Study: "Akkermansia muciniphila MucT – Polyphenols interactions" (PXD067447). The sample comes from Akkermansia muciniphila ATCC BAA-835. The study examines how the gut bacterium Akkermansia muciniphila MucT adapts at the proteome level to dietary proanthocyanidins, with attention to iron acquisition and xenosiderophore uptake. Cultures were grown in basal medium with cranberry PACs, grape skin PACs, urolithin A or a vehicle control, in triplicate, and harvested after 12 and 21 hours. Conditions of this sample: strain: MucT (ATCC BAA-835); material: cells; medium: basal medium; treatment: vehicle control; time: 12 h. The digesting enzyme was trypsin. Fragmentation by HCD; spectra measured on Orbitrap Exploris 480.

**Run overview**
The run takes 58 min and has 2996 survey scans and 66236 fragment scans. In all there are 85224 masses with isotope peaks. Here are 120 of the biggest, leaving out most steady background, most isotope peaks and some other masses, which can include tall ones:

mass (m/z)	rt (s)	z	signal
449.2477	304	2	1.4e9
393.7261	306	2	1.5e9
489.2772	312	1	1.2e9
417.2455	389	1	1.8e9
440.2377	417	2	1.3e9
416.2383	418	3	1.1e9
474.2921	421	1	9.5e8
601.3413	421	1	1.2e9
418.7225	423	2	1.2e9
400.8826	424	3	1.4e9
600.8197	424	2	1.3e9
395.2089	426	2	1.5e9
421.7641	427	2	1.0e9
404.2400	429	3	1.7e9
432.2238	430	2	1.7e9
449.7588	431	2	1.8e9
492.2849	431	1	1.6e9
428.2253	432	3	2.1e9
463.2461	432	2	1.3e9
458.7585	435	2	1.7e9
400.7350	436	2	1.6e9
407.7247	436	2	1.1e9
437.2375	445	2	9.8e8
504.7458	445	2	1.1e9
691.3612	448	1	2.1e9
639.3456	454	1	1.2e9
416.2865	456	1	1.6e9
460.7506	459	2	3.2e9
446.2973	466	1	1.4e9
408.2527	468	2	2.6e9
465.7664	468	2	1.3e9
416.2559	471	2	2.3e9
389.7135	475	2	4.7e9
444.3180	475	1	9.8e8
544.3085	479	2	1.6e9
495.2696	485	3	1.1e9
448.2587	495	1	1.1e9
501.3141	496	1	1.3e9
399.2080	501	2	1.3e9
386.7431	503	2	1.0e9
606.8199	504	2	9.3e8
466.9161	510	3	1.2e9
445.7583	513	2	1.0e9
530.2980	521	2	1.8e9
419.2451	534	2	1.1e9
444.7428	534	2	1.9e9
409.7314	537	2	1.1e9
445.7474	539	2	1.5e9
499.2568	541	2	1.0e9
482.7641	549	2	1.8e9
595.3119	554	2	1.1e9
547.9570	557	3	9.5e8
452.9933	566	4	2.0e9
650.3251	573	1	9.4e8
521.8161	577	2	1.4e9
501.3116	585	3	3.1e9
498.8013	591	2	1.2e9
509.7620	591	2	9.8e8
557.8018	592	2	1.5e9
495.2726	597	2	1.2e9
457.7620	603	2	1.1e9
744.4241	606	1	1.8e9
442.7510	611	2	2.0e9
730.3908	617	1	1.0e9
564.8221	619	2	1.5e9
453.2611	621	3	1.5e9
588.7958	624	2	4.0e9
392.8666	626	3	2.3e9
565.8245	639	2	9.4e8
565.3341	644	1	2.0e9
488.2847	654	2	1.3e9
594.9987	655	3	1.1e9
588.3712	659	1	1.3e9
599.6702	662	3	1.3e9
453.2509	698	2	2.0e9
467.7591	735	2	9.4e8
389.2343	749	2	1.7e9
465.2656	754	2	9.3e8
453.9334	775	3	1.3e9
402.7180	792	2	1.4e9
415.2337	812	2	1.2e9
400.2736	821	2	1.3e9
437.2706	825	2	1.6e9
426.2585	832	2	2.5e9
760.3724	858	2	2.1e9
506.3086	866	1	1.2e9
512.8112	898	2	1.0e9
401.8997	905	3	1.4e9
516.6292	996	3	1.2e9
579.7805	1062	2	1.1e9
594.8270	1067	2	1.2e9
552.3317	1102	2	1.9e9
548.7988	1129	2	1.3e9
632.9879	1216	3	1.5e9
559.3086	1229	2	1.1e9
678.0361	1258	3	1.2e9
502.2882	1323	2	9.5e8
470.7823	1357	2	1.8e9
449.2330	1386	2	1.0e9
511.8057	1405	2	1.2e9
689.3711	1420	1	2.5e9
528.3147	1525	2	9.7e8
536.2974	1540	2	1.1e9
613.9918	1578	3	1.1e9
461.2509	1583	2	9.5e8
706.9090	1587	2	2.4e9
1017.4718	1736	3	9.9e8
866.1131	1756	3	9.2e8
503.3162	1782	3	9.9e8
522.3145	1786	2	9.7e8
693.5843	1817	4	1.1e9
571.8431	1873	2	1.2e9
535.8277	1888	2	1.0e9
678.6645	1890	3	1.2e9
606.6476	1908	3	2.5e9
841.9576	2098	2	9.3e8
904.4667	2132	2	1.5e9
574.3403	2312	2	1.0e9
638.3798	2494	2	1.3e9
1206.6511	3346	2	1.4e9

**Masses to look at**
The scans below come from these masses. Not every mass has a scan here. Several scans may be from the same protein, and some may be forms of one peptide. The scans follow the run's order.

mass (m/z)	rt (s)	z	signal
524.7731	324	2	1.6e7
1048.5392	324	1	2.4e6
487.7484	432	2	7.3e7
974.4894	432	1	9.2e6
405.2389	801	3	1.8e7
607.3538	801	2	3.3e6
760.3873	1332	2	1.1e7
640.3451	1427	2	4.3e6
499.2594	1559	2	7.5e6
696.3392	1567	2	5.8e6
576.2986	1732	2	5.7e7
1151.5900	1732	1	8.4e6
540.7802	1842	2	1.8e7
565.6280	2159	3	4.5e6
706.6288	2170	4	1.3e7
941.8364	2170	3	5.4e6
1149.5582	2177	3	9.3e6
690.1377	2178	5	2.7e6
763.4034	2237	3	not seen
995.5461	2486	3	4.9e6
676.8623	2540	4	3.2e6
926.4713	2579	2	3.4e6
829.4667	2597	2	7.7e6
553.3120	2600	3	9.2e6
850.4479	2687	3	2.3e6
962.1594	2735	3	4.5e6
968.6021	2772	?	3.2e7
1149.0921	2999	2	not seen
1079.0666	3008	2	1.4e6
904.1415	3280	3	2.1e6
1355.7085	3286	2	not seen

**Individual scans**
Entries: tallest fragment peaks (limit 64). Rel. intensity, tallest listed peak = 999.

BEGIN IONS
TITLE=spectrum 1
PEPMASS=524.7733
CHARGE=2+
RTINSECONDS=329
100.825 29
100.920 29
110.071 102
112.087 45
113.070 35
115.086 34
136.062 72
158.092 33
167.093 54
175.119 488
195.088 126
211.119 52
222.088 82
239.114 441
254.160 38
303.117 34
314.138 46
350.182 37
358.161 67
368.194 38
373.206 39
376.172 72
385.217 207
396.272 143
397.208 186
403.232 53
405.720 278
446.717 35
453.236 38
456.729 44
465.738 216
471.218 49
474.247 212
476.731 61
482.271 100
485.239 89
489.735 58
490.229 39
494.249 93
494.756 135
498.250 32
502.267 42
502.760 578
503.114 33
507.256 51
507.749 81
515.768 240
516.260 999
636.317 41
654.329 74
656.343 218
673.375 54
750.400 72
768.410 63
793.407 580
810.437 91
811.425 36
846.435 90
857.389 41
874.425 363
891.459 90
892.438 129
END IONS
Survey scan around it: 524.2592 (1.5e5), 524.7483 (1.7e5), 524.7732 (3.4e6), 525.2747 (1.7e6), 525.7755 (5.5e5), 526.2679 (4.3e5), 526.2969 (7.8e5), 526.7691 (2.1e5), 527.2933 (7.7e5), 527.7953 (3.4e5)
Best hit: THHNRVER - very strong
Fragment matches: 175.12 (y1), 403.23 (y3), 673.38 (y5), 810.44 (y6), 405.72 (y6++), 474.25 (y7++), 239.11 (b2), 376.17 (b3), 874.43 (b7), 158.09 (y1-NH3), 385.22 (y3-H2O), 656.34 (y5-NH3), 793.41 (y6-NH3), 397.21 (y6-NH3++), 465.74 (y7-NH3++), 358.16 (b3-H2O), 857.39 (b7-NH3), 211.12 (a2), 846.44 (a7), 515.77 (precursor-H2O++), 516.26 (precursor-NH3++), 110.07 (imm H), 112.09 (imm R-NH3)

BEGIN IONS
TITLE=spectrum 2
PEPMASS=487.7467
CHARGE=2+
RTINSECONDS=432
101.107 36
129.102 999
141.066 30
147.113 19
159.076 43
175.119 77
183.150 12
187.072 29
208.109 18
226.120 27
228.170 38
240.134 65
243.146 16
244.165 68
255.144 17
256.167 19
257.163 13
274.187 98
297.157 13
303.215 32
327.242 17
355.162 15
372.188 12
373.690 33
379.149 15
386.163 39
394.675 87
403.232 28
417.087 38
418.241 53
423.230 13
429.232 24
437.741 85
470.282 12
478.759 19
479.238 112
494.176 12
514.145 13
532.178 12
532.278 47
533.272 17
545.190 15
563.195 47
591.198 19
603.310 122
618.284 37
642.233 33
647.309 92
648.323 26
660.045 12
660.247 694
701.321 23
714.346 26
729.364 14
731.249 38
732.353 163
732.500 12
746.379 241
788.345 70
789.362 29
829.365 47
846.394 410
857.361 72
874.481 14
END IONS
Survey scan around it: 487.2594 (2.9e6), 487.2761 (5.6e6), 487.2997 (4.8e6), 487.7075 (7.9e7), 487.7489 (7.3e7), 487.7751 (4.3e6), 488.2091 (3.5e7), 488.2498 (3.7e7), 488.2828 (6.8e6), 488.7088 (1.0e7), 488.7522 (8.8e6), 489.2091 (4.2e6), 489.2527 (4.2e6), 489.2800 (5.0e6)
Best hit: KNEAEEVR - strong
Fragment matches: 175.12 (y1), 274.19 (y2), 403.23 (y3), 532.28 (y4), 603.31 (y5), 732.35 (y6), 846.39 (y7), 243.15 (b2), 372.19 (b3), 257.16 (y2-NH3), 714.35 (y6-H2O), 829.37 (y7-NH3), 226.12 (b2-NH3), 355.16 (b3-NH3), 101.11 (a1), 479.24 (precursor-NH3++)

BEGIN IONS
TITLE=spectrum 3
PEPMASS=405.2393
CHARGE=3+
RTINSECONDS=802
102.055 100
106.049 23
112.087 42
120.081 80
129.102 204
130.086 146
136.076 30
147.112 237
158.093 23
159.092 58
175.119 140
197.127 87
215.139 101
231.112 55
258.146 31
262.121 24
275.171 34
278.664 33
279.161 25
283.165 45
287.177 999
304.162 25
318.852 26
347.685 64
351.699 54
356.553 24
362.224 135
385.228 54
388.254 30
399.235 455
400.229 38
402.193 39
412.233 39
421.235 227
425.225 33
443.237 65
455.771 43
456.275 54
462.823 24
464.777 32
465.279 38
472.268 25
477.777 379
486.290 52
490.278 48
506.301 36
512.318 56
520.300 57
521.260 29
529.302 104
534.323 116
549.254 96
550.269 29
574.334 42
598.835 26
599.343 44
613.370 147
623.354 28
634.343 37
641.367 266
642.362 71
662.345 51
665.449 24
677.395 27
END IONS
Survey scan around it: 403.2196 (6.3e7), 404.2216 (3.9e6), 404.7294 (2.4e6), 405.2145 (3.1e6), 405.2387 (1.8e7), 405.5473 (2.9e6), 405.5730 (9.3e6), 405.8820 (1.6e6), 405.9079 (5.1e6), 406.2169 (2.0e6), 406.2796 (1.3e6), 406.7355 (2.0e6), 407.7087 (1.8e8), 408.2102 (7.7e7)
Best hit: ELIREIRER - strong
Fragment matches: 175.12 (y1), 304.16 (y2), 287.18 (y4++), 351.70 (y5++), 486.29 (y7++), 362.22 (y8+++), 512.32 (b4), 641.37 (b5), 455.77 (b7++), 520.30 (b8++), 158.09 (y1-NH3), 443.24 (y3-NH3), 278.66 (y4-NH3++), 421.24 (y6-NH3++), 477.78 (y7-NH3++), 534.32 (y8-NH3++), 623.35 (b5-H2O), 102.06 (a1), 215.14 (a2), 613.37 (a5), 399.24 (precursor-H2O+++), 112.09 (imm R-NH3)

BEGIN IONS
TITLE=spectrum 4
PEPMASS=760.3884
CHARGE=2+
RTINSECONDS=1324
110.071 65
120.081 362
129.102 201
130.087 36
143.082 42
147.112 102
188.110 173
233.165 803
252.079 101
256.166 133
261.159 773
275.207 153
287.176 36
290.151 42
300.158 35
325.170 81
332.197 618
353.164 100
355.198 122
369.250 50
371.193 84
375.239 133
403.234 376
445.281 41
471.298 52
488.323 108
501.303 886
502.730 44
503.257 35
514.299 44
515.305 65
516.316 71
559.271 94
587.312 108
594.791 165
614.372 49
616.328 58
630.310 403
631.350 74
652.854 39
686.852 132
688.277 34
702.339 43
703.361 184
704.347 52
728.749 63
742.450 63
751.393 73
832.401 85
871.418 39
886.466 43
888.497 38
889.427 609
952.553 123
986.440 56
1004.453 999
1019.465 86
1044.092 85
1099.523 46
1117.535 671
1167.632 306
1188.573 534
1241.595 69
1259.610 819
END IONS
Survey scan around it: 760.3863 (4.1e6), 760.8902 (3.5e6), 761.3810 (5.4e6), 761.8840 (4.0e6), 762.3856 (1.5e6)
Best hit: FLAALDGESDPEKK - very strong
Fragment matches: 147.11 (y1), 275.21 (y2), 501.30 (y4), 616.33 (y5), 703.36 (y6), 832.40 (y7), 889.43 (y8), 1004.45 (y9), 502.73 (y9++), 1117.54 (y10), 559.27 (y10++), 1188.57 (y11), 594.79 (y11++), 1259.61 (y12), 630.31 (y12++), 686.85 (y13++), 261.16 (b2), 332.20 (b3), 403.23 (b4), 516.32 (b5), 631.35 (b6), 1019.47 (b10), 129.10 (y1-H2O), 130.09 (y1-NH3), 871.42 (y8-H2O), 986.44 (y9-H2O), 1099.52 (y10-H2O), 1241.60 (y12-H2O), 233.17 (a2), 375.24 (a4), 488.32 (a5), 143.08 (int(AA)), 256.17 (int(LAA)), 300.16 (int(ALD)), 355.20 (int(PEK)), 369.25 (int(LAAL)), 371.19 (int(AALD)), 120.08 (imm F)

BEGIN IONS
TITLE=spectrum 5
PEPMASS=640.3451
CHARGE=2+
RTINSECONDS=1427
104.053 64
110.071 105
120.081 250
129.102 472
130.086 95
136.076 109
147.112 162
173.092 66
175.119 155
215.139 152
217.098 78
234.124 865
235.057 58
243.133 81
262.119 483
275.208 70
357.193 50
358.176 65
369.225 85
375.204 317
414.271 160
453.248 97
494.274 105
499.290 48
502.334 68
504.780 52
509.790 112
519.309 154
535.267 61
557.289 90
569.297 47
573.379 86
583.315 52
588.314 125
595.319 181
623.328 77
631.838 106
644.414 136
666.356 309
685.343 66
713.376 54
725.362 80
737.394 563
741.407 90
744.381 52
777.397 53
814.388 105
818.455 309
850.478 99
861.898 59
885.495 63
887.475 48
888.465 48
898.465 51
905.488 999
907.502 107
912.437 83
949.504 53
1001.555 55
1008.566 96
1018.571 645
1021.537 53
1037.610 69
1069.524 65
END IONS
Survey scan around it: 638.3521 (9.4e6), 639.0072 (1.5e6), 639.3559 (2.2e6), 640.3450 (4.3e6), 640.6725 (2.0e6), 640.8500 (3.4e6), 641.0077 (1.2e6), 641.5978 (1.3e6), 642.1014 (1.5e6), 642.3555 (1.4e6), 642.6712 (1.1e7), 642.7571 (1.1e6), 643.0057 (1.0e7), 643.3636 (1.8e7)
Best hit: NFLSC[Propionamide]AANLKK - strong
Fragment matches: 147.11 (y1), 275.21 (y2), 502.33 (y4), 573.38 (y5), 644.41 (y6), 818.46 (y7), 905.49 (y8), 453.25 (y8++), 1018.57 (y9), 509.79 (y9++), 262.12 (b2), 375.20 (b3), 129.10 (y1-H2O), 130.09 (y1-NH3), 887.48 (y8-H2O), 888.47 (y8-NH3), 1001.56 (y9-NH3), 357.19 (b3-H2O), 358.18 (b3-NH3), 234.12 (a2), 631.84 (precursor-NH3++), 120.08 (imm F)

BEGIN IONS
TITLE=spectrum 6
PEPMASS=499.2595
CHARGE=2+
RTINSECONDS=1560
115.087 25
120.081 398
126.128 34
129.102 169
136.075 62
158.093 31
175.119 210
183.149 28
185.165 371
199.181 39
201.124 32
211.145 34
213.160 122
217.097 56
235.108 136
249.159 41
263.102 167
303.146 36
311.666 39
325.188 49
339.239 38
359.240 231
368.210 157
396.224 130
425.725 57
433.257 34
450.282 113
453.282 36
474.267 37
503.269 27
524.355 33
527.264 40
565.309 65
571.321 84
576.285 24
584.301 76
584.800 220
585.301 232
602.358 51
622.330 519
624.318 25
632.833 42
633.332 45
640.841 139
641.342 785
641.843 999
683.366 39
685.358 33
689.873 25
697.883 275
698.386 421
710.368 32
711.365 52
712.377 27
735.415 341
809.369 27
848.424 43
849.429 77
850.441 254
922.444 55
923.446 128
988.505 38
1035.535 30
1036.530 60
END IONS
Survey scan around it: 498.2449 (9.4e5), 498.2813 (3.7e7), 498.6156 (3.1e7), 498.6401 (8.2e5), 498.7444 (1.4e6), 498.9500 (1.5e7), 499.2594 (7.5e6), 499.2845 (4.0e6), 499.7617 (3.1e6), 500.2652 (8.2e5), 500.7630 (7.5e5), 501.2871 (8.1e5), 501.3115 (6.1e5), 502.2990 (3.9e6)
Best hit: FDIGDFKR - very strong
Fragment matches: 175.12 (y1), 450.28 (y3), 565.31 (y4), 622.33 (y5), 311.67 (y5++), 735.42 (y6), 368.21 (y6++), 850.44 (y7), 425.73 (y7++), 263.10 (b2), 158.09 (y1-NH3), 433.26 (y3-NH3), 235.11 (a2), 120.08 (imm F)
Further peaks fit a co-eluting peptide: VLLYRYNPDLAR [z=3] - 213.16 (b2), 359.24 (y3), 474.27 (y4), 571.32 (y5), 685.36 (y6), 848.42 (y7)

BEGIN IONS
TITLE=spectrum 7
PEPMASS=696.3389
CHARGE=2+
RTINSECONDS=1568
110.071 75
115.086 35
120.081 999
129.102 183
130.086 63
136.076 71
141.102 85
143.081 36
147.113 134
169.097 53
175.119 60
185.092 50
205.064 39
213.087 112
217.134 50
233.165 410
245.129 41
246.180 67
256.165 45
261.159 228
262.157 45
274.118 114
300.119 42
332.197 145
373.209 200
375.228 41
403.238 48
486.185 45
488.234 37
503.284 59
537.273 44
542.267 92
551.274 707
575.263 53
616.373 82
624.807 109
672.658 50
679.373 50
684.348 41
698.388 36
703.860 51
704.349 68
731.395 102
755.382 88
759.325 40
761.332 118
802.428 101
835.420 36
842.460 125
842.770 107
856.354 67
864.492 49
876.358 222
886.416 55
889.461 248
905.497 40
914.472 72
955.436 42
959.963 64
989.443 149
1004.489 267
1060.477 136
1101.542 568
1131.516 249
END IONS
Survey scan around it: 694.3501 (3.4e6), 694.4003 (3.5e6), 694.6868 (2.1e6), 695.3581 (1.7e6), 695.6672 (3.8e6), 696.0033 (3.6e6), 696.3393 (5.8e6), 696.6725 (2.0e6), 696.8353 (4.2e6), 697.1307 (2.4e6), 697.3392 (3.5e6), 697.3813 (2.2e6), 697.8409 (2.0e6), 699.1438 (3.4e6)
Relative to scan 4, the neutral mass is about 128.10 Da lighter. The peaks in common include that scan's b2, b3, b4 and y1. Moved by the same mass: that scan's y4 to 373.21 (y3 here), y5 to 488.23 (y4 here), y6 to 575.26 (y5 here), y8 to 761.33 (y7 here), y9 to 876.36 (y8 here).
Best hit: FLAALDGESDPEK - very strong
Fragment matches: 147.11 (y1), 373.21 (y3), 488.23 (y4), 575.26 (y5), 761.33 (y7), 876.36 (y8), 989.44 (y9), 1060.48 (y10), 1131.52 (y11), 261.16 (b2), 332.20 (b3), 403.24 (b4), 129.10 (y1-H2O), 130.09 (y1-NH3), 233.17 (a2), 115.09 (int(AA-CO)), 143.08 (int(AA)), 185.09 (int(DP-CO)), 213.09 (int(DP)), 256.17 (int(LAA)), 300.12 (int(SDP)), 120.08 (imm F)
Further peaks fit a co-eluting peptide: GSFPDSADLQEVK [z=2] - 246.18 (y2), 503.28 (y4), 731.40 (y6), 802.43 (y7), 889.46 (y8), 1004.49 (y9), 1101.54 (y10)

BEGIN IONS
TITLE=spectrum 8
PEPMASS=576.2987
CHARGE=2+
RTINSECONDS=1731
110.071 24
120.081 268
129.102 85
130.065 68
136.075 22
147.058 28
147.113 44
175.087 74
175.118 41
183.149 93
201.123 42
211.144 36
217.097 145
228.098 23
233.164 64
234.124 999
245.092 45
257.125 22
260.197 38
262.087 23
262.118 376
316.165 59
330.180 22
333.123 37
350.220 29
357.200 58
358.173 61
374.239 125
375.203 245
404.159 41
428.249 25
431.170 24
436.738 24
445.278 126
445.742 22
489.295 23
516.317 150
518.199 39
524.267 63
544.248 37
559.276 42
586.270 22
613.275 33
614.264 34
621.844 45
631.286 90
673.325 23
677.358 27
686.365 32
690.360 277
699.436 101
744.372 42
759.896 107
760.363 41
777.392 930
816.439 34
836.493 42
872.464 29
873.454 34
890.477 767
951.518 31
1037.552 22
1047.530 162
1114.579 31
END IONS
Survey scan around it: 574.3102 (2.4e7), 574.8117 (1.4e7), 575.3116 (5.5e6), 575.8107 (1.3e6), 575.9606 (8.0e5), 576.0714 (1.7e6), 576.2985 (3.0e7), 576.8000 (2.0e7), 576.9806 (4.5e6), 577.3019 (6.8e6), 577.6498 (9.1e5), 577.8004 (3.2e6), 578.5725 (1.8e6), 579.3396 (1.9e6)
Compared with scan 5, this peptide measures about 128.09 Da lighter. Shared peaks include that scan's b2, b3 and y1. Moved by the same mass: that scan's y4 to 374.24 (y3 here), y5 to 445.28 (y4 here), y6 to 516.32 (y5 here), y7 to 690.36 (y6 here), y8 to 777.39 (y7 here).
Best hit: NFLSC[Propionamide]AANLK - strong
Fragment matches: 147.11 (y1), 260.20 (y2), 374.24 (y3), 445.28 (y4), 516.32 (y5), 690.36 (y6), 777.39 (y7), 890.48 (y8), 445.74 (y8++), 1037.55 (y9), 262.12 (b2), 375.20 (b3), 129.10 (y1-H2O), 428.25 (y4-NH3), 760.36 (y7-NH3), 872.46 (y8-H2O), 873.45 (y8-NH3), 436.74 (y8-H2O++), 245.09 (b2-NH3), 358.17 (b3-NH3), 234.12 (a2), 201.12 (int(LS)), 257.13 (int(AAN)), 262.09 (int(SC[Propionamide])), 333.12 (int(SC[Propionamide]A)), 404.16 (int(SC[Propionamide]AA)), 431.17 (int(C[Propionamide]AAN)), 120.08 (imm F)

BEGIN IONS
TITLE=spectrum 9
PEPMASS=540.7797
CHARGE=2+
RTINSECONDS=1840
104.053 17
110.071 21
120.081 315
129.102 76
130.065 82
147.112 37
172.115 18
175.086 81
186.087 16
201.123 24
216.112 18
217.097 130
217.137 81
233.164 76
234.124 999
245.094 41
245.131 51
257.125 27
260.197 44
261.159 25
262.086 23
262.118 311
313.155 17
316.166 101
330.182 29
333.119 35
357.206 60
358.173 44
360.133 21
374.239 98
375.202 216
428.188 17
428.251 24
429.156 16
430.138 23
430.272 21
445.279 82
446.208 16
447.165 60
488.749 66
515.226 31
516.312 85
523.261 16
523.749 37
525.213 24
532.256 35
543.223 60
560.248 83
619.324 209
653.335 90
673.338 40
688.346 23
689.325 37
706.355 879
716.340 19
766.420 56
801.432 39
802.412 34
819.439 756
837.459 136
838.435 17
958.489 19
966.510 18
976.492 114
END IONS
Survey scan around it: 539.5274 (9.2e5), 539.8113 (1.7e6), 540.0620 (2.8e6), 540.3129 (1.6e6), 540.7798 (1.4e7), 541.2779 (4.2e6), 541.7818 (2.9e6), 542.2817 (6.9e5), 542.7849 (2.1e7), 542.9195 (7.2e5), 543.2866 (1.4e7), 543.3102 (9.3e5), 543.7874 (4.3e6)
Against scan 8, this peptide measures about 71.04 Da lighter. Shared peaks include that scan's b2, b3, y1, y2, y3, y4 and y5. Moved by the same mass: that scan's y6 to 619.32, y7 to 706.36, y8 to 819.44, y9 to 966.51.
Best hit: NFLSCAANLK - very strong
Fragment matches: 147.11 (y1), 260.20 (y2), 374.24 (y3), 445.28 (y4), 516.31 (y5), 619.32 (y6), 706.36 (y7), 819.44 (y8), 966.51 (y9), 262.12 (b2), 375.20 (b3), 129.10 (y1-H2O), 428.25 (y4-NH3), 688.35 (y7-H2O), 689.33 (y7-NH3), 801.43 (y8-H2O), 802.41 (y8-NH3), 245.09 (b2-NH3), 358.17 (b3-NH3), 234.12 (a2), 186.09 (int(AN)), 201.12 (int(LS)), 233.16 (int(FL-CO)), 257.13 (int(AAN)), 261.16 (int(FL)), 262.09 (int(SCA)), 360.13 (int(CAAN)), 120.08 (imm F)

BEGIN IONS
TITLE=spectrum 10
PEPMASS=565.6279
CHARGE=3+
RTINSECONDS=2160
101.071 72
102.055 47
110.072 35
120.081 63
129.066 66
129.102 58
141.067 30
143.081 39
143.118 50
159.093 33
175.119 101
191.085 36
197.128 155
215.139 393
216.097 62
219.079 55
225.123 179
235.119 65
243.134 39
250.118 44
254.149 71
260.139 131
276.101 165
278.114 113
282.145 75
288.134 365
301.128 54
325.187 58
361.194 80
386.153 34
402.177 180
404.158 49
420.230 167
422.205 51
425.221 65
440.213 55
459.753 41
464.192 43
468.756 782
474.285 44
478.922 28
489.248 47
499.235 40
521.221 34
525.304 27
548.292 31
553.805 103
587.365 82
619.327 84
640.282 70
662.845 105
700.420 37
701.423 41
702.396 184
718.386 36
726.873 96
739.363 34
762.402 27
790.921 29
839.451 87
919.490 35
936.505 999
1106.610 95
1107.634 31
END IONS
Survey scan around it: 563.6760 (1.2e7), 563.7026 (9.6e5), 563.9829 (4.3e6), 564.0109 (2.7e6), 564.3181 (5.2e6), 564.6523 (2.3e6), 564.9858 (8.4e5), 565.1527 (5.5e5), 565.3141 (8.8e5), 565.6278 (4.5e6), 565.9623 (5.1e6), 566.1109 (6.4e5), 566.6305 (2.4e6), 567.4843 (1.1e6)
Best hit: ELGASMGIPHDILWR - very strong
Fragment matches: 175.12 (y1), 361.19 (y2), 474.29 (y3), 587.37 (y4), 702.40 (y5), 839.45 (y6), 420.23 (y6++), 936.51 (y7), 468.76 (y7++), 1106.61 (y9), 553.81 (y9++), 619.33 (y10++), 662.85 (y11++), 726.87 (y13++), 243.13 (b2), 459.75 (y7-H2O++), 225.12 (b2-H2O), 282.15 (b3-H2O), 440.21 (b5-H2O), 102.06 (a1), 215.14 (a2), 101.07 (int(GA-CO)), 129.07 (int(GA)), 191.09 (int(SM-CO)), 216.10 (int(GAS)), 219.08 (int(SM)), 235.12 (int(PH)), 276.10 (int(SMG)), 110.07 (imm H), 159.09 (imm W)

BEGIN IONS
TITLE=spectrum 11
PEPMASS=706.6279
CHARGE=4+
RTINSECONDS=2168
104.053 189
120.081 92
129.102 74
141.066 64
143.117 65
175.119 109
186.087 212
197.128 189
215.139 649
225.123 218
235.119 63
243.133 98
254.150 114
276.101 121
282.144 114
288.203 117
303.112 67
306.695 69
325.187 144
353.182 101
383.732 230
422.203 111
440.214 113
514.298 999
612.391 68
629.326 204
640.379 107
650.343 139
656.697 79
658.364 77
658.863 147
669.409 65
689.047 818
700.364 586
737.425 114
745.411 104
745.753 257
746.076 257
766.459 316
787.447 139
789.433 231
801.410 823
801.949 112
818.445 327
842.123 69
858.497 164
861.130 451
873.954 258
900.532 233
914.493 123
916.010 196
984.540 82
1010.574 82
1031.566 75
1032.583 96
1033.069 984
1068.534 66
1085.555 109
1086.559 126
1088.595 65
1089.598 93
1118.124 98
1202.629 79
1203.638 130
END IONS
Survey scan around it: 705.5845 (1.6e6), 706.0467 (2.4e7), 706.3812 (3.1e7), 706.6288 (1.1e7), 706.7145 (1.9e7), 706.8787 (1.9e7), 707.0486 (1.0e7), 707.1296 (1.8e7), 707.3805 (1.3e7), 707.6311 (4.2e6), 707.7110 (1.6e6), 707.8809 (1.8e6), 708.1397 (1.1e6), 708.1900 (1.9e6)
Relative to scan 10, the neutral mass is about 1128.62 Da heavier. Shared peaks include that scan's b2 and y1. Shifted by that mass, divided by the ion's charge: that scan's y6++ to 984.54 (y17++ here), y7++ to 1033.07 (y18++ here), y9++ to 1118.12 (y20++ here).
Best hit: ELGASMGIPHDILWRHPFPGPGLAVR - very strong
Fragment matches: 175.12 (y1), 612.39 (y6), 306.70 (y6++), 669.41 (y7), 766.46 (y8), 383.73 (y8++), 1010.57 (y10), 745.41 (y13++), 801.95 (y14++), 858.50 (y15++), 916.01 (y16++), 984.54 (y17++), 656.70 (y17+++), 1033.07 (y18++), 689.05 (y18+++), 1089.60 (y19++), 1118.12 (y20++), 745.75 (y20+++), 789.43 (y21+++), 818.45 (y22+++), 842.12 (y23+++), 861.13 (y24+++), 243.13 (b2), 225.12 (b2-H2O), 282.14 (b3-H2O), 353.18 (b4-H2O), 440.21 (b5-H2O), 215.14 (a2), 235.12 (int(PH)), 276.10 (int(SMG)), 325.19 (int(GPGL)), 104.05 (imm M), 120.08 (imm F)
Further peaks fit a co-eluting peptide: ANLNKVFLMGNLTADPELR [z=3] - 186.09 (b2), 288.20 (y2), 514.30 (y4), 629.33 (y5), 640.38 (b6), 700.36 (y6), 787.45 (b7), 801.41 (y7), 900.53 (b8), 914.49 (y8), 1031.57 (b9), 1085.56 (y10), 1088.60 (b10)

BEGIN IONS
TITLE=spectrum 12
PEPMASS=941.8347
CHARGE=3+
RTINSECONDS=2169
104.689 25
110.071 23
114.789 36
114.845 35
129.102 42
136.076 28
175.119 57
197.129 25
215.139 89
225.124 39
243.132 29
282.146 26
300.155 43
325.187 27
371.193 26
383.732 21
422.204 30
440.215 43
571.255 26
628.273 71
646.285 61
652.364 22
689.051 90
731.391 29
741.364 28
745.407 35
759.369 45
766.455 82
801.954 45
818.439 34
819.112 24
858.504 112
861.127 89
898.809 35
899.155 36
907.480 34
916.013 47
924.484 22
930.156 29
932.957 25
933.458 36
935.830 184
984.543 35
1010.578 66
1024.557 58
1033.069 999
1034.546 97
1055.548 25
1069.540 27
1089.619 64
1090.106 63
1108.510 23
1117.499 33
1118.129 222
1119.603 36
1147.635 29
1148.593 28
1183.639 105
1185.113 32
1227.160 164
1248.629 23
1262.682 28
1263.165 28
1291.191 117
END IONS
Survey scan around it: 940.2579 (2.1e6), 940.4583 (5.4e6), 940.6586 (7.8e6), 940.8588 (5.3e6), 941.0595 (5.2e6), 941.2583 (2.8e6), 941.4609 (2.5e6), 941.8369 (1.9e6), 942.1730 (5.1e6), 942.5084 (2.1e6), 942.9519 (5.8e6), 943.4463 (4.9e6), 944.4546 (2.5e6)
Same neutral mass as scan 11, in a different charge state and at about the same time. The peaks in common include scan 11's y14++, y15++, y16++, y17++, y18++, y19++, y20++ and y24+++.
Best hit: ELGASMGIPHDILWRHPFPGPGLAVR - very strong
Fragment matches: 175.12 (y1), 766.46 (y8), 383.73 (y8++), 1010.58 (y10), 1147.64 (y11), 652.36 (y12++), 745.41 (y13++), 801.95 (y14++), 858.50 (y15++), 916.01 (y16++), 984.54 (y17++), 1033.07 (y18++), 1089.62 (y19++), 1118.13 (y20++), 1183.64 (y21++), 1227.16 (y22++), 1262.68 (y23++), 1291.19 (y24++), 861.13 (y24+++), 243.13 (b2), 300.16 (b3), 371.19 (b4), 646.29 (b7), 759.37 (b8), 1108.51 (b11), 907.48 (y16-NH3++), 1024.56 (y18-NH3++), 225.12 (b2-H2O), 282.15 (b3-H2O), 440.22 (b5-H2O), 571.26 (b6-H2O), 628.27 (b7-H2O), 741.36 (b8-H2O), 1069.54 (b19-NH3++), 215.14 (a2), 935.83 (precursor-H2O+++), 325.19 (int(GPGL)), 110.07 (imm H)

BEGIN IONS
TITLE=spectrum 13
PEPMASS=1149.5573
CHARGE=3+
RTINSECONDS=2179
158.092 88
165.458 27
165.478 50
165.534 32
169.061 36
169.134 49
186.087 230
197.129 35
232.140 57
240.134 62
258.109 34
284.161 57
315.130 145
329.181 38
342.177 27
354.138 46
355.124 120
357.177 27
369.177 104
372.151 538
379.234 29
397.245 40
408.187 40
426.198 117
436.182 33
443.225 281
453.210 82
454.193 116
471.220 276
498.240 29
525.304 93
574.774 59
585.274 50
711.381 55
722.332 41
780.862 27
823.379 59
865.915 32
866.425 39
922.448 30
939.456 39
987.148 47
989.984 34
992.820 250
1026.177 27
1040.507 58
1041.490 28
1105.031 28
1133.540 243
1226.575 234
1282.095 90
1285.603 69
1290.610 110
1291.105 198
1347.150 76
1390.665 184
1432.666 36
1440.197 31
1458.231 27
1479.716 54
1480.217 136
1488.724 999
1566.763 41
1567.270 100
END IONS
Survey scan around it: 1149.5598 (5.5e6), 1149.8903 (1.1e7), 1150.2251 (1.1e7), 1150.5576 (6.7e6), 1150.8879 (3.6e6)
Best hit: NAEGVPVSLQWGETTFGIQFHPEVTHSHEGR - very strong
Fragment matches: 232.14 (y2), 498.24 (y4), 585.27 (y5), 722.33 (y6), 823.38 (y7), 922.45 (y8), 574.77 (y10++), 1285.60 (y11), 1432.67 (y12), 780.86 (y13++), 865.92 (y15++), 939.46 (y16++), 989.98 (y17++), 1040.51 (y18++), 1105.03 (y19++), 1133.54 (y20++), 1226.58 (y21++), 1290.61 (y22++), 1347.15 (y23++), 1390.67 (y24++), 1440.20 (y25++), 1488.72 (y26++), 1566.76 (y28++), 186.09 (b2), 315.13 (b3), 372.15 (b4), 471.22 (b5), 1282.10 (y22-NH3++), 1479.72 (y26-H2O++), 1480.22 (y26-NH3++), 169.06 (b2-NH3), 354.14 (b4-H2O), 355.12 (b4-NH3), 453.21 (b5-H2O), 454.19 (b5-NH3), 158.09 (a2), 443.23 (a5), 169.13 (int(VP-CO)), 197.13 (int(VP)), 258.11 (int(AEG)), 284.16 (int(PVS)), 329.18 (int(SLQ)), 357.18 (int(AEGV)), 397.25 (int(PVSL)), 525.30 (int(PVSLQ)), 711.38 (int(PVSLQW)), 1291.11 (y22++ isotope), 1567.27 (y28++ isotope)

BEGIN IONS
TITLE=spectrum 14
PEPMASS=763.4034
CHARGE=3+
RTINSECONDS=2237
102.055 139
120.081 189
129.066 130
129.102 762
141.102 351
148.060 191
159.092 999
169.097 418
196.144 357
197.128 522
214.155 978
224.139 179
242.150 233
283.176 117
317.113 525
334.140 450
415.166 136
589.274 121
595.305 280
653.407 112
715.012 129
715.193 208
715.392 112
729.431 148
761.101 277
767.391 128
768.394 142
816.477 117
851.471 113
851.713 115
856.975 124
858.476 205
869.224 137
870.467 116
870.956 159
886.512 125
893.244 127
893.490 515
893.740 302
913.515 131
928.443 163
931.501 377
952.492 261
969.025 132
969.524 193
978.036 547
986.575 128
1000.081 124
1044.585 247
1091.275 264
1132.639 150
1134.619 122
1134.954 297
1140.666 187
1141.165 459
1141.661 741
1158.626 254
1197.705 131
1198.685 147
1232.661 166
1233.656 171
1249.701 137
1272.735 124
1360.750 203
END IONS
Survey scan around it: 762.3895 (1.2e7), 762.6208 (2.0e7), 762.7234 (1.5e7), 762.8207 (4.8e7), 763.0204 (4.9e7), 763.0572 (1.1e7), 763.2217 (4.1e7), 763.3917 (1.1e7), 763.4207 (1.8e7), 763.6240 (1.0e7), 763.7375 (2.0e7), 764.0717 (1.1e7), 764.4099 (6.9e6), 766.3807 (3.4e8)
Best hit: GINRVLYDISTKPPASIEWE - very strong
Fragment matches: 148.06 (y1), 334.14 (y2), 928.44 (y8), 653.41 (b6), 816.48 (b7), 931.50 (b8), 1044.59 (b9), 1232.66 (b11), 1360.75 (b12), 856.98 (b16++), 913.52 (b17++), 978.04 (b18++), 969.03 (b18-H2O++), 969.52 (b18-NH3++), 595.31 (int(PPASIE)), 102.06 (imm E), 159.09 (imm W), 1233.66 (b11 isotope)

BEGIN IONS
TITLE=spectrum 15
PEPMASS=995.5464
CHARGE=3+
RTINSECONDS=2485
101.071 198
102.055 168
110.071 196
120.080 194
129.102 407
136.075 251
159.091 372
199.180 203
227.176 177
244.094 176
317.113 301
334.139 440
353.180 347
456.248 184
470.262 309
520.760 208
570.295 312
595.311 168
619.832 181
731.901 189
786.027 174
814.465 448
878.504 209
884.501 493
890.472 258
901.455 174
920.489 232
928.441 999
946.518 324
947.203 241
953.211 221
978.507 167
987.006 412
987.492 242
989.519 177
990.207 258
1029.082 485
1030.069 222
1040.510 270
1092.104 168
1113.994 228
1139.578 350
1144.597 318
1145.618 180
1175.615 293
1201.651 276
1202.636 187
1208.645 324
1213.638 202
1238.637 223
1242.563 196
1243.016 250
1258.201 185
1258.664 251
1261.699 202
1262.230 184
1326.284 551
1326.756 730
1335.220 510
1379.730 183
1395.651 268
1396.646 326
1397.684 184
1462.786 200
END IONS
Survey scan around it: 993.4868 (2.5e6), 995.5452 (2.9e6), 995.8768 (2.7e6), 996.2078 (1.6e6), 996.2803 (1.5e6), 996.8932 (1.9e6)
Best hit: ILNEVKGINRVLYDISTKPPASIEWE - strong
Fragment matches: 334.14 (y2), 928.44 (y8), 1144.60 (y20++), 1208.65 (y21++), 1258.20 (y22++), 1379.73 (y24++), 227.18 (b2), 470.26 (b4), 814.47 (b14++), 1029.08 (b18++), 1261.70 (b23++), 1139.58 (y10-H2O), 570.30 (y10-H2O++), 199.18 (a2), 989.52 (precursor-H2O+++), 353.18 (int(PPAS)), 456.25 (int(LNEV)), 595.31 (int(PPASIE)), 102.06 (imm E), 136.08 (imm Y), 159.09 (imm W)

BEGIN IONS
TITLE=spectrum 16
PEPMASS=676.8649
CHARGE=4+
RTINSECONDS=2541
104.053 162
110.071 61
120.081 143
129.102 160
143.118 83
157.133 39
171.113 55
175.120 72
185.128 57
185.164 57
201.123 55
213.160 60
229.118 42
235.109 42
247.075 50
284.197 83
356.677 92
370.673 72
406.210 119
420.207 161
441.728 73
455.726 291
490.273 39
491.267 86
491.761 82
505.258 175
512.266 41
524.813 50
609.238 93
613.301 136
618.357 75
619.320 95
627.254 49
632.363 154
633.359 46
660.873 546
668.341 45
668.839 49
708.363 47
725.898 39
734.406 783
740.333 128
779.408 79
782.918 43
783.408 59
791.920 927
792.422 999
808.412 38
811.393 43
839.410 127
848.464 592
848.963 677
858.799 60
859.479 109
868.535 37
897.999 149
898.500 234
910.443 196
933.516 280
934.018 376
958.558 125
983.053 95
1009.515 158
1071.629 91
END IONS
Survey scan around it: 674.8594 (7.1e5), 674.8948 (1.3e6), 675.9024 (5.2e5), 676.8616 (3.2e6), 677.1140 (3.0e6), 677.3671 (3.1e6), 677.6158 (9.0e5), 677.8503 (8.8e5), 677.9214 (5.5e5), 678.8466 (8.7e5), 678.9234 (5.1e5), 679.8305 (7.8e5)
Best hit: MDDKHLVAVIDFGSQYTQLIVRR - very strong
Fragment matches: 175.12 (y1), 524.81 (y8++), 632.36 (y10++), 660.87 (y11++), 734.41 (y12++), 791.92 (y13++), 848.46 (y14++), 898.00 (y15++), 933.52 (y16++), 983.05 (y17++), 247.08 (b2), 627.25 (b5), 740.33 (b6), 370.67 (b6++), 839.41 (b7), 420.21 (b7++), 910.44 (b8), 455.73 (b8++), 1009.52 (b9), 505.26 (b9++), 619.32 (b11++), 868.54 (y7-NH3), 725.90 (y12-NH3++), 782.92 (y13-H2O++), 783.41 (y13-NH3++), 609.24 (b5-H2O), 143.12 (int(VA-CO)), 171.11 (int(VA)), 185.16 (int(LV-CO)), 201.12 (int(ID-CO)), 213.16 (int(LV)), 229.12 (int(ID)), 284.20 (int(LVA)), 104.05 (imm M), 110.07 (imm H), 120.08 (imm F), 792.42 (y13++ isotope), 848.96 (y14++ isotope), 898.50 (y15++ isotope), 934.02 (y16++ isotope)

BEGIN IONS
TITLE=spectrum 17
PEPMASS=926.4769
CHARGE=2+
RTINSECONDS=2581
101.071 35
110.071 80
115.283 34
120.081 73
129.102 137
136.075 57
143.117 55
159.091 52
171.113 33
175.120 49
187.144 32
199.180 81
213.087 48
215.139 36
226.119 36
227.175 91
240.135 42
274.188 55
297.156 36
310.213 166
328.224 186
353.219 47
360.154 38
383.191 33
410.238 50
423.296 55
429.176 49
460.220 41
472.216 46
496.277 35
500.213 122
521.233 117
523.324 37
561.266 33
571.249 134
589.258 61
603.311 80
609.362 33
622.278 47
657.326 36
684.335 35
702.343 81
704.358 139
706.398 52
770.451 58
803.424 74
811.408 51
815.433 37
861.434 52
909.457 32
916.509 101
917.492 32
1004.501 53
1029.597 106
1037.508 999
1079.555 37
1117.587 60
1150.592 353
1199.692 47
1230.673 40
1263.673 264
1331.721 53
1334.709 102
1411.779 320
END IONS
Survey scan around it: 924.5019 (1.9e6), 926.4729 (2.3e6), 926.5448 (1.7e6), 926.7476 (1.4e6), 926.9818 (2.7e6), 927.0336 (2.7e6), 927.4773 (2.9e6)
Best hit: EYGPAALLPETCVGLYR - strong
Fragment matches: 175.12 (y1), 811.41 (y7), 1037.51 (y9), 1150.59 (y10), 1263.67 (y11), 1334.71 (y12), 589.26 (b6), 702.34 (b7), 815.43 (b8), 429.18 (b4-H2O), 500.21 (b5-H2O), 571.25 (b6-H2O), 684.34 (b7-H2O), 561.27 (a6), 143.12 (int(GL-CO)), 171.11 (int(GL)), 199.18 (int(LL-CO)), 226.12 (int(GPA)), 227.18 (int(LL)), 240.14 (int(PAA)), 297.16 (int(GPAA)), 353.22 (int(PAAL)), 136.08 (imm Y)

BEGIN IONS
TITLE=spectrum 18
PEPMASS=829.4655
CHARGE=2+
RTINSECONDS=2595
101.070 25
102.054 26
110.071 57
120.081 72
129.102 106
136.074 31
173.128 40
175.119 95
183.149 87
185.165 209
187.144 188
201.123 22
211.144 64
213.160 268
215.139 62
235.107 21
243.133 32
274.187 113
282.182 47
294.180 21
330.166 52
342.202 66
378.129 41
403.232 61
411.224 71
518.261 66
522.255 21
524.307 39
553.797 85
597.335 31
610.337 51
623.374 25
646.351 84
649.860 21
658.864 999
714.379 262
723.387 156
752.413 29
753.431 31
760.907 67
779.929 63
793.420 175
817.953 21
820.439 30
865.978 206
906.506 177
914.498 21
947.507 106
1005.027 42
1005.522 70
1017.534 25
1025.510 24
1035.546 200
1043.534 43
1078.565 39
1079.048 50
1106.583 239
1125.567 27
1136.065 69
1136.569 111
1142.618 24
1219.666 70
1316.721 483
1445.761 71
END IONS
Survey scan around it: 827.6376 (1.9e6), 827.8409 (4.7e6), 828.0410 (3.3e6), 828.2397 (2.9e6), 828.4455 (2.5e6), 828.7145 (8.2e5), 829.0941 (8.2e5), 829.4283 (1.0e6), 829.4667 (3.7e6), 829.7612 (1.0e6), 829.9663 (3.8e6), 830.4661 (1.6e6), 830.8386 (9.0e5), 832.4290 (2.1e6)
Best hit: VLEPLAELFKDEVR - very strong
Fragment matches: 175.12 (y1), 274.19 (y2), 403.23 (y3), 518.26 (y4), 646.35 (y5), 793.42 (y6), 906.51 (y7), 1035.55 (y8), 1106.58 (y9), 553.80 (y9++), 1219.67 (y10), 610.34 (y10++), 1316.72 (y11), 658.86 (y11++), 1445.76 (y12), 723.39 (y12++), 779.93 (y13++), 213.16 (b2), 342.20 (b3), 623.37 (b6), 752.41 (b7), 1017.53 (y8-H2O), 649.86 (y11-H2O++), 714.38 (y12-H2O++), 185.17 (a2), 183.15 (int(PL-CO)), 211.14 (int(PL)), 215.14 (int(LE-CO)), 243.13 (int(LE)), 282.18 (int(PLA)), 411.22 (int(EPLA)), 524.31 (int(PLAEL)), 102.05 (imm E), 120.08 (imm F)

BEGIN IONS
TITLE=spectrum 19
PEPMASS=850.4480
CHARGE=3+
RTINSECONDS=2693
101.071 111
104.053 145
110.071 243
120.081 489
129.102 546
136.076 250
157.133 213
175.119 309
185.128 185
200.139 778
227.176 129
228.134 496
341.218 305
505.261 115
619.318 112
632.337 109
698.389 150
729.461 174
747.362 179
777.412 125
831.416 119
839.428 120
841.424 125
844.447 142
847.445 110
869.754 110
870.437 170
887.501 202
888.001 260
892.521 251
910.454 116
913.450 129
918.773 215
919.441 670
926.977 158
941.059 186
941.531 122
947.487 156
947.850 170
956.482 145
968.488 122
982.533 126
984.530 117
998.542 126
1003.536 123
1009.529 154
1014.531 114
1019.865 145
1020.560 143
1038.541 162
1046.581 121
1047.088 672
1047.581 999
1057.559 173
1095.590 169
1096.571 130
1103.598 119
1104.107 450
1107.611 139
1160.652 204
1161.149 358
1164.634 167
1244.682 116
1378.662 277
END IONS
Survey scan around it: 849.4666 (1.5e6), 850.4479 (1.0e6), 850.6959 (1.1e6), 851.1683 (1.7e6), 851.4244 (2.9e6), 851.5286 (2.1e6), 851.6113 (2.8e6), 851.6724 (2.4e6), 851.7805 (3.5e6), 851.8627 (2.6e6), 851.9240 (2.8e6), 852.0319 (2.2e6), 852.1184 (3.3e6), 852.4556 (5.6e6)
Best hit: MDDKHLVAVIDFGSQYTQLIVR with an M+1 precursor - strong
Fragment matches: 175.12 (y1), 729.46 (y6), 892.52 (y7), 1107.61 (y9), 1164.63 (y10), 910.45 (b8), 1009.53 (b9), 505.26 (b9++), 619.32 (b11++), 844.45 (precursor-NH3+++), 101.07 (imm Q), 104.05 (imm M), 110.07 (imm H), 120.08 (imm F), 136.08 (imm Y)

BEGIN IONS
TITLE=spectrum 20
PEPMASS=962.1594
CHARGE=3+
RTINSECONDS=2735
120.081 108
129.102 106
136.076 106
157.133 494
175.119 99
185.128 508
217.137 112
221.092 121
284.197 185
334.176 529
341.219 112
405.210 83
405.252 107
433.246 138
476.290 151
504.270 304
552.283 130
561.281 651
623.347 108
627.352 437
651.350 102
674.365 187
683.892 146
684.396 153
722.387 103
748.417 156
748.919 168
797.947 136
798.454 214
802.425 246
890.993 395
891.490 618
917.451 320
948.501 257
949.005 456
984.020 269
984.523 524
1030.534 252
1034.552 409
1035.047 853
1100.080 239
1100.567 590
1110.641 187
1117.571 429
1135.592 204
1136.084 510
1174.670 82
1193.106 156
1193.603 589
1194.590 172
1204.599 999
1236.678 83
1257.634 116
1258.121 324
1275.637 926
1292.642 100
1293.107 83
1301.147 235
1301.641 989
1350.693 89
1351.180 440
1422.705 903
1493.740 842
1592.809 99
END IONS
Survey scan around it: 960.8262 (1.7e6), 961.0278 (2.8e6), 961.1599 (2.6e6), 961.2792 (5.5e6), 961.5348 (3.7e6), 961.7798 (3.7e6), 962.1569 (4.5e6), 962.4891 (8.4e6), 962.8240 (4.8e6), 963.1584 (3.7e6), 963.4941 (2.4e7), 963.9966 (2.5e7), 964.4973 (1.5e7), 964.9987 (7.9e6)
Best hit: AIVSEDAMTADWVELPPALLRETSNR - very strong
Fragment matches: 175.12 (y1), 627.35 (y11++), 683.89 (y12++), 748.42 (y13++), 797.95 (y14++), 890.99 (y15++), 948.50 (y16++), 984.02 (y17++), 1034.55 (y18++), 1100.08 (y19++), 1135.59 (y20++), 1193.11 (y21++), 1257.63 (y22++), 1301.15 (y23++), 1350.69 (y24++), 185.13 (b2), 284.20 (b3), 1204.60 (b22++), 1236.68 (y11-NH3), 1292.64 (y23-NH3++), 157.13 (a2), 684.40 (y12++ isotope), 748.92 (y13++ isotope), 798.45 (y14++ isotope), 891.49 (y15++ isotope), 949.01 (y16++ isotope), 984.52 (y17++ isotope), 1035.05 (y18++ isotope), 1136.08 (y20++ isotope)

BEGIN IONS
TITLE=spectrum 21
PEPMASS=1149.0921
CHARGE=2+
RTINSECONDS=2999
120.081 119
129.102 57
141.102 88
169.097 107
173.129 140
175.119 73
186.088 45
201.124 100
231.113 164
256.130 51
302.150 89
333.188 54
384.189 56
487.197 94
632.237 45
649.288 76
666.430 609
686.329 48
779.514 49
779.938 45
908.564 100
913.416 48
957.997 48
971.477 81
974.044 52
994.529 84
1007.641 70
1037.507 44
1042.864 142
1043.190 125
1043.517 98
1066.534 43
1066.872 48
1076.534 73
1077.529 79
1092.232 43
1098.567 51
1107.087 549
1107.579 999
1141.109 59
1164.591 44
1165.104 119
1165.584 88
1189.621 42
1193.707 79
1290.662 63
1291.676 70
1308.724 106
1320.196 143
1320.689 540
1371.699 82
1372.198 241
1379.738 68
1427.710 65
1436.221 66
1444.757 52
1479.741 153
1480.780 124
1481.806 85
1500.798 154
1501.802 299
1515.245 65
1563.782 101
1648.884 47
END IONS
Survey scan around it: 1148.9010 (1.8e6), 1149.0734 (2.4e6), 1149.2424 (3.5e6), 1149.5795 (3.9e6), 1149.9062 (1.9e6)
Best hit: AIVSEDAMTADWVELPPALLR - strong
Fragment matches: 175.12 (y1), 666.43 (y6), 779.51 (y7), 908.56 (y8), 1007.64 (y9), 1193.71 (y10), 1308.72 (y11), 686.33 (b7)
Further peaks fit a co-eluting peptide: NANSDFFPITISNILSNDGTR [z=2] - 186.09 (b2), 333.19 (y3), 649.29 (y6), 1076.53 (y10), 1189.62 (y11), 1290.66 (y12), 1500.80 (y14)

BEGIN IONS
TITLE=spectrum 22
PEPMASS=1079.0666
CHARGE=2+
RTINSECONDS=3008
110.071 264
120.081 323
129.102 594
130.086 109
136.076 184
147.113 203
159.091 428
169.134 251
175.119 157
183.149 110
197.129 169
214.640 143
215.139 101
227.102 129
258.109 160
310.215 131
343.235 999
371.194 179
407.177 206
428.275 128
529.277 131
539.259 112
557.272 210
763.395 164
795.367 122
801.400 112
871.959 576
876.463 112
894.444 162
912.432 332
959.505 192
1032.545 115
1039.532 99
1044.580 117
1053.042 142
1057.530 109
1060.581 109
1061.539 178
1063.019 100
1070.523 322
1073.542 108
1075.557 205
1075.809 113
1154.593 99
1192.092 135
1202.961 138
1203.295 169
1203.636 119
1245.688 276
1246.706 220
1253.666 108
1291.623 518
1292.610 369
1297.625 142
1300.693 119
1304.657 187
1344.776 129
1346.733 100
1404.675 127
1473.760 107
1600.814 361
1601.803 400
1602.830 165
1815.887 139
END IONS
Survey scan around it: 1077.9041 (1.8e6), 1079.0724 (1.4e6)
Best hit: YGWYDKVWQAYAGLIPVK - strong
Fragment matches: 147.11 (y1), 343.24 (y3), 1245.69 (y11), 1344.78 (y12), 407.18 (b3), 912.43 (b7), 1297.63 (b10), 129.10 (y1-H2O), 130.09 (y1-NH3), 310.22 (int(IPV)), 529.28 (int(DKVW)), 136.08 (imm Y), 159.09 (imm W)

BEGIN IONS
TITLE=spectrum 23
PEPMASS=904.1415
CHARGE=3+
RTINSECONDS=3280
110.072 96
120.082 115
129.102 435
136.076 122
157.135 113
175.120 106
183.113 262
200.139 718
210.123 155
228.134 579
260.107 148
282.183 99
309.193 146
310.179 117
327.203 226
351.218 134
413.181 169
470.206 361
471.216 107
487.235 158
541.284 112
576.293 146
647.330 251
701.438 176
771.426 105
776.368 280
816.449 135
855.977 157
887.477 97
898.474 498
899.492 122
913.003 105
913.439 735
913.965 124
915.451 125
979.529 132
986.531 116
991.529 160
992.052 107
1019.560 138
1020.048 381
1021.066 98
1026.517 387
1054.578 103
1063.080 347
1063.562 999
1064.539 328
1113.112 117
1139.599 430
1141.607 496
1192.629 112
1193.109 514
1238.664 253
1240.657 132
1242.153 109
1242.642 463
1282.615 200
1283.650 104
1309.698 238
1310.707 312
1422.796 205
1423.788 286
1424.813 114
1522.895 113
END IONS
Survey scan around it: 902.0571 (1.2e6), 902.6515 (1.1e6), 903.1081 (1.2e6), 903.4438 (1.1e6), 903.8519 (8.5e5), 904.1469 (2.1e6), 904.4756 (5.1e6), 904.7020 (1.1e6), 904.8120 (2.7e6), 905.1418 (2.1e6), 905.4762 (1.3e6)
Best hit: QVVCGVSGGVDSTVLAVLLHEAGVNMR - very strong
Fragment matches: 175.12 (y1), 576.29 (y5), 647.33 (y6), 776.37 (y7), 913.44 (y8), 1026.52 (y9), 1139.60 (y10), 1238.66 (y11), 1309.70 (y12), 1422.80 (y13), 913.00 (y17++), 1019.56 (y20++), 1192.63 (y24++), 1242.15 (y25++), 228.13 (b2), 327.20 (b3), 487.24 (b5), 210.12 (b2-H2O), 309.19 (b3-H2O), 310.18 (b3-NH3), 413.18 (b4-NH3), 470.21 (b5-NH3), 200.14 (a2), 898.47 (precursor-NH3+++), 260.11 (int(VCG)), 110.07 (imm H), 1310.71 (y12 isotope), 1423.79 (y13 isotope)

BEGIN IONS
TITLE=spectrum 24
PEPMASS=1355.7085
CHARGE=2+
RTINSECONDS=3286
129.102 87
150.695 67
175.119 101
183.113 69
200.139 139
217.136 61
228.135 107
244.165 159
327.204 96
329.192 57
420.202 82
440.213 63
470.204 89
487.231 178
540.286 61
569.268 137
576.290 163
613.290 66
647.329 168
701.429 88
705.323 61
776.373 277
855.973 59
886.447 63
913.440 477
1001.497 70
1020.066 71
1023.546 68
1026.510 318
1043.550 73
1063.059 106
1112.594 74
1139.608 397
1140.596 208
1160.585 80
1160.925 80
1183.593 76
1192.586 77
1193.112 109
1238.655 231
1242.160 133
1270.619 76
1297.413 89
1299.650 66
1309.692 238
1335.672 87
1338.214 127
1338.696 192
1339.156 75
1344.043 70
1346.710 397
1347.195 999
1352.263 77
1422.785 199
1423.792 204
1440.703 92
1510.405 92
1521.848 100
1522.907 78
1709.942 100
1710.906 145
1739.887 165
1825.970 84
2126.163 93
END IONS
The same neutral mass as scan 23, in a different charge state and at about the same time. The peaks in common include scan 23's y7, y8, y9, y10, y11, y12, y13 and y25++.
Best hit: QVVCGVSGGVDSTVLAVLLHEAGVNMR - very strong
Fragment matches: 175.12 (y1), 420.20 (y3), 576.29 (y5), 647.33 (y6), 776.37 (y7), 913.44 (y8), 1026.51 (y9), 1139.61 (y10), 1238.66 (y11), 1309.69 (y12), 1422.79 (y13), 1521.85 (y14), 1709.94 (y16), 1063.06 (y21++), 1112.59 (y22++), 1192.59 (y24++), 1242.16 (y25++), 228.14 (b2), 327.20 (b3), 487.23 (b5), 886.45 (b10), 1183.59 (y24-H2O++), 470.20 (b5-NH3), 569.27 (b6-NH3), 1270.62 (b14-H2O), 1023.55 (b21-H2O++), 200.14 (a2), 1346.71 (precursor-H2O++), 1347.20 (precursor-NH3++), 1423.79 (y13 isotope)

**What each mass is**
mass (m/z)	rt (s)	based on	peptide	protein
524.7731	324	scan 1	THHNRVER	GMP synthase (glutamine-hydrolyzing) (B2UQ39)
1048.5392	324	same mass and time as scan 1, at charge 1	THHNRVER	GMP synthase (glutamine-hydrolyzing) (B2UQ39)
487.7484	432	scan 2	KNEAEEVR	GMP synthase (glutamine-hydrolyzing) (B2UQ39)
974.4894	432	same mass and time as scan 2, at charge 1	KNEAEEVR	GMP synthase (glutamine-hydrolyzing) (B2UQ39)
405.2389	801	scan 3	ELIREIRER	GMP synthase (glutamine-hydrolyzing) (B2UQ39)
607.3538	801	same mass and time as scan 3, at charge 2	ELIREIRER	GMP synthase (glutamine-hydrolyzing) (B2UQ39)
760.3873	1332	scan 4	FLAALDGESDPEKK	GMP synthase (glutamine-hydrolyzing) (B2UQ39)
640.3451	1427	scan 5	NFLSC[Propionamide]AANLKK	GMP synthase (glutamine-hydrolyzing) (B2UQ39)
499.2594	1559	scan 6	FDIGDFKR	GMP synthase (glutamine-hydrolyzing) (B2UQ39)
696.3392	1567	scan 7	FLAALDGESDPEK	GMP synthase (glutamine-hydrolyzing) (B2UQ39)
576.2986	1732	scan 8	NFLSC[Propionamide]AANLK	GMP synthase (glutamine-hydrolyzing) (B2UQ39)
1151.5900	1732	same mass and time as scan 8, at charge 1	NFLSC[Propionamide]AANLK	GMP synthase (glutamine-hydrolyzing) (B2UQ39)
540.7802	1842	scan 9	NFLSCAANLK	GMP synthase (glutamine-hydrolyzing) (B2UQ39)
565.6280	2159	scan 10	ELGASMGIPHDILWR	GMP synthase (glutamine-hydrolyzing) (B2UQ39)
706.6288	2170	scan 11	ELGASMGIPHDILWRHPFPGPGLAVR	GMP synthase (glutamine-hydrolyzing) (B2UQ39)
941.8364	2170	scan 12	ELGASMGIPHDILWRHPFPGPGLAVR	GMP synthase (glutamine-hydrolyzing) (B2UQ39)
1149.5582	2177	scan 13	NAEGVPVSLQWGETTFGIQFHPEVTHSHEGR	GMP synthase (glutamine-hydrolyzing) (B2UQ39)
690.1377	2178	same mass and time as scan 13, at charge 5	NAEGVPVSLQWGETTFGIQFHPEVTHSHEGR	GMP synthase (glutamine-hydrolyzing) (B2UQ39)
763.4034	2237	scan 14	GINRVLYDISTKPPASIEWE	GMP synthase (glutamine-hydrolyzing) (B2UQ39)
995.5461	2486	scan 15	ILNEVKGINRVLYDISTKPPASIEWE	GMP synthase (glutamine-hydrolyzing) (B2UQ39)
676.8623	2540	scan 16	MDDKHLVAVIDFGSQYTQLIVRR	GMP synthase (glutamine-hydrolyzing) (B2UQ39)
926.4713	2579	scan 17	EYGPAALLPETCVGLYR	GMP synthase (glutamine-hydrolyzing) (B2UQ39)
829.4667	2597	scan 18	VLEPLAELFKDEVR	GMP synthase (glutamine-hydrolyzing) (B2UQ39)
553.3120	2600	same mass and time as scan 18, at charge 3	VLEPLAELFKDEVR	GMP synthase (glutamine-hydrolyzing) (B2UQ39)
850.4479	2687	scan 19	MDDKHLVAVIDFGSQYTQLIVR with an M+1 precursor	GMP synthase (glutamine-hydrolyzing) (B2UQ39)
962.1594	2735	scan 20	AIVSEDAMTADWVELPPALLRETSNR	GMP synthase (glutamine-hydrolyzing) (B2UQ39)
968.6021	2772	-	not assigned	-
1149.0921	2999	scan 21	AIVSEDAMTADWVELPPALLR	GMP synthase (glutamine-hydrolyzing) (B2UQ39)
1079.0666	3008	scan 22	YGWYDKVWQAYAGLIPVK	GMP synthase (glutamine-hydrolyzing) (B2UQ39)
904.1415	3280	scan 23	QVVCGVSGGVDSTVLAVLLHEAGVNMR	GMP synthase (glutamine-hydrolyzing) (B2UQ39)
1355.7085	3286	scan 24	QVVCGVSGGVDSTVLAVLLHEAGVNMR	GMP synthase (glutamine-hydrolyzing) (B2UQ39)

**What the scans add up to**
- Scans 1, 2, 3, 4, 5, 6, 7, 8, 9, 10, 11, 12, 13, 14, 15, 16, 17, 18, 19, 20, 21, 22, 23 and 24: 21 peptides of GMP synthase (glutamine-hydrolyzing) (Amuc_0738, B2UQ39). These scans cover residues 1-23, 102-118, 147-177, 182-209, 214-240, 251-258, 277-290, 337-344, 354-393, 420-437 and 456-507 of its 507 residues.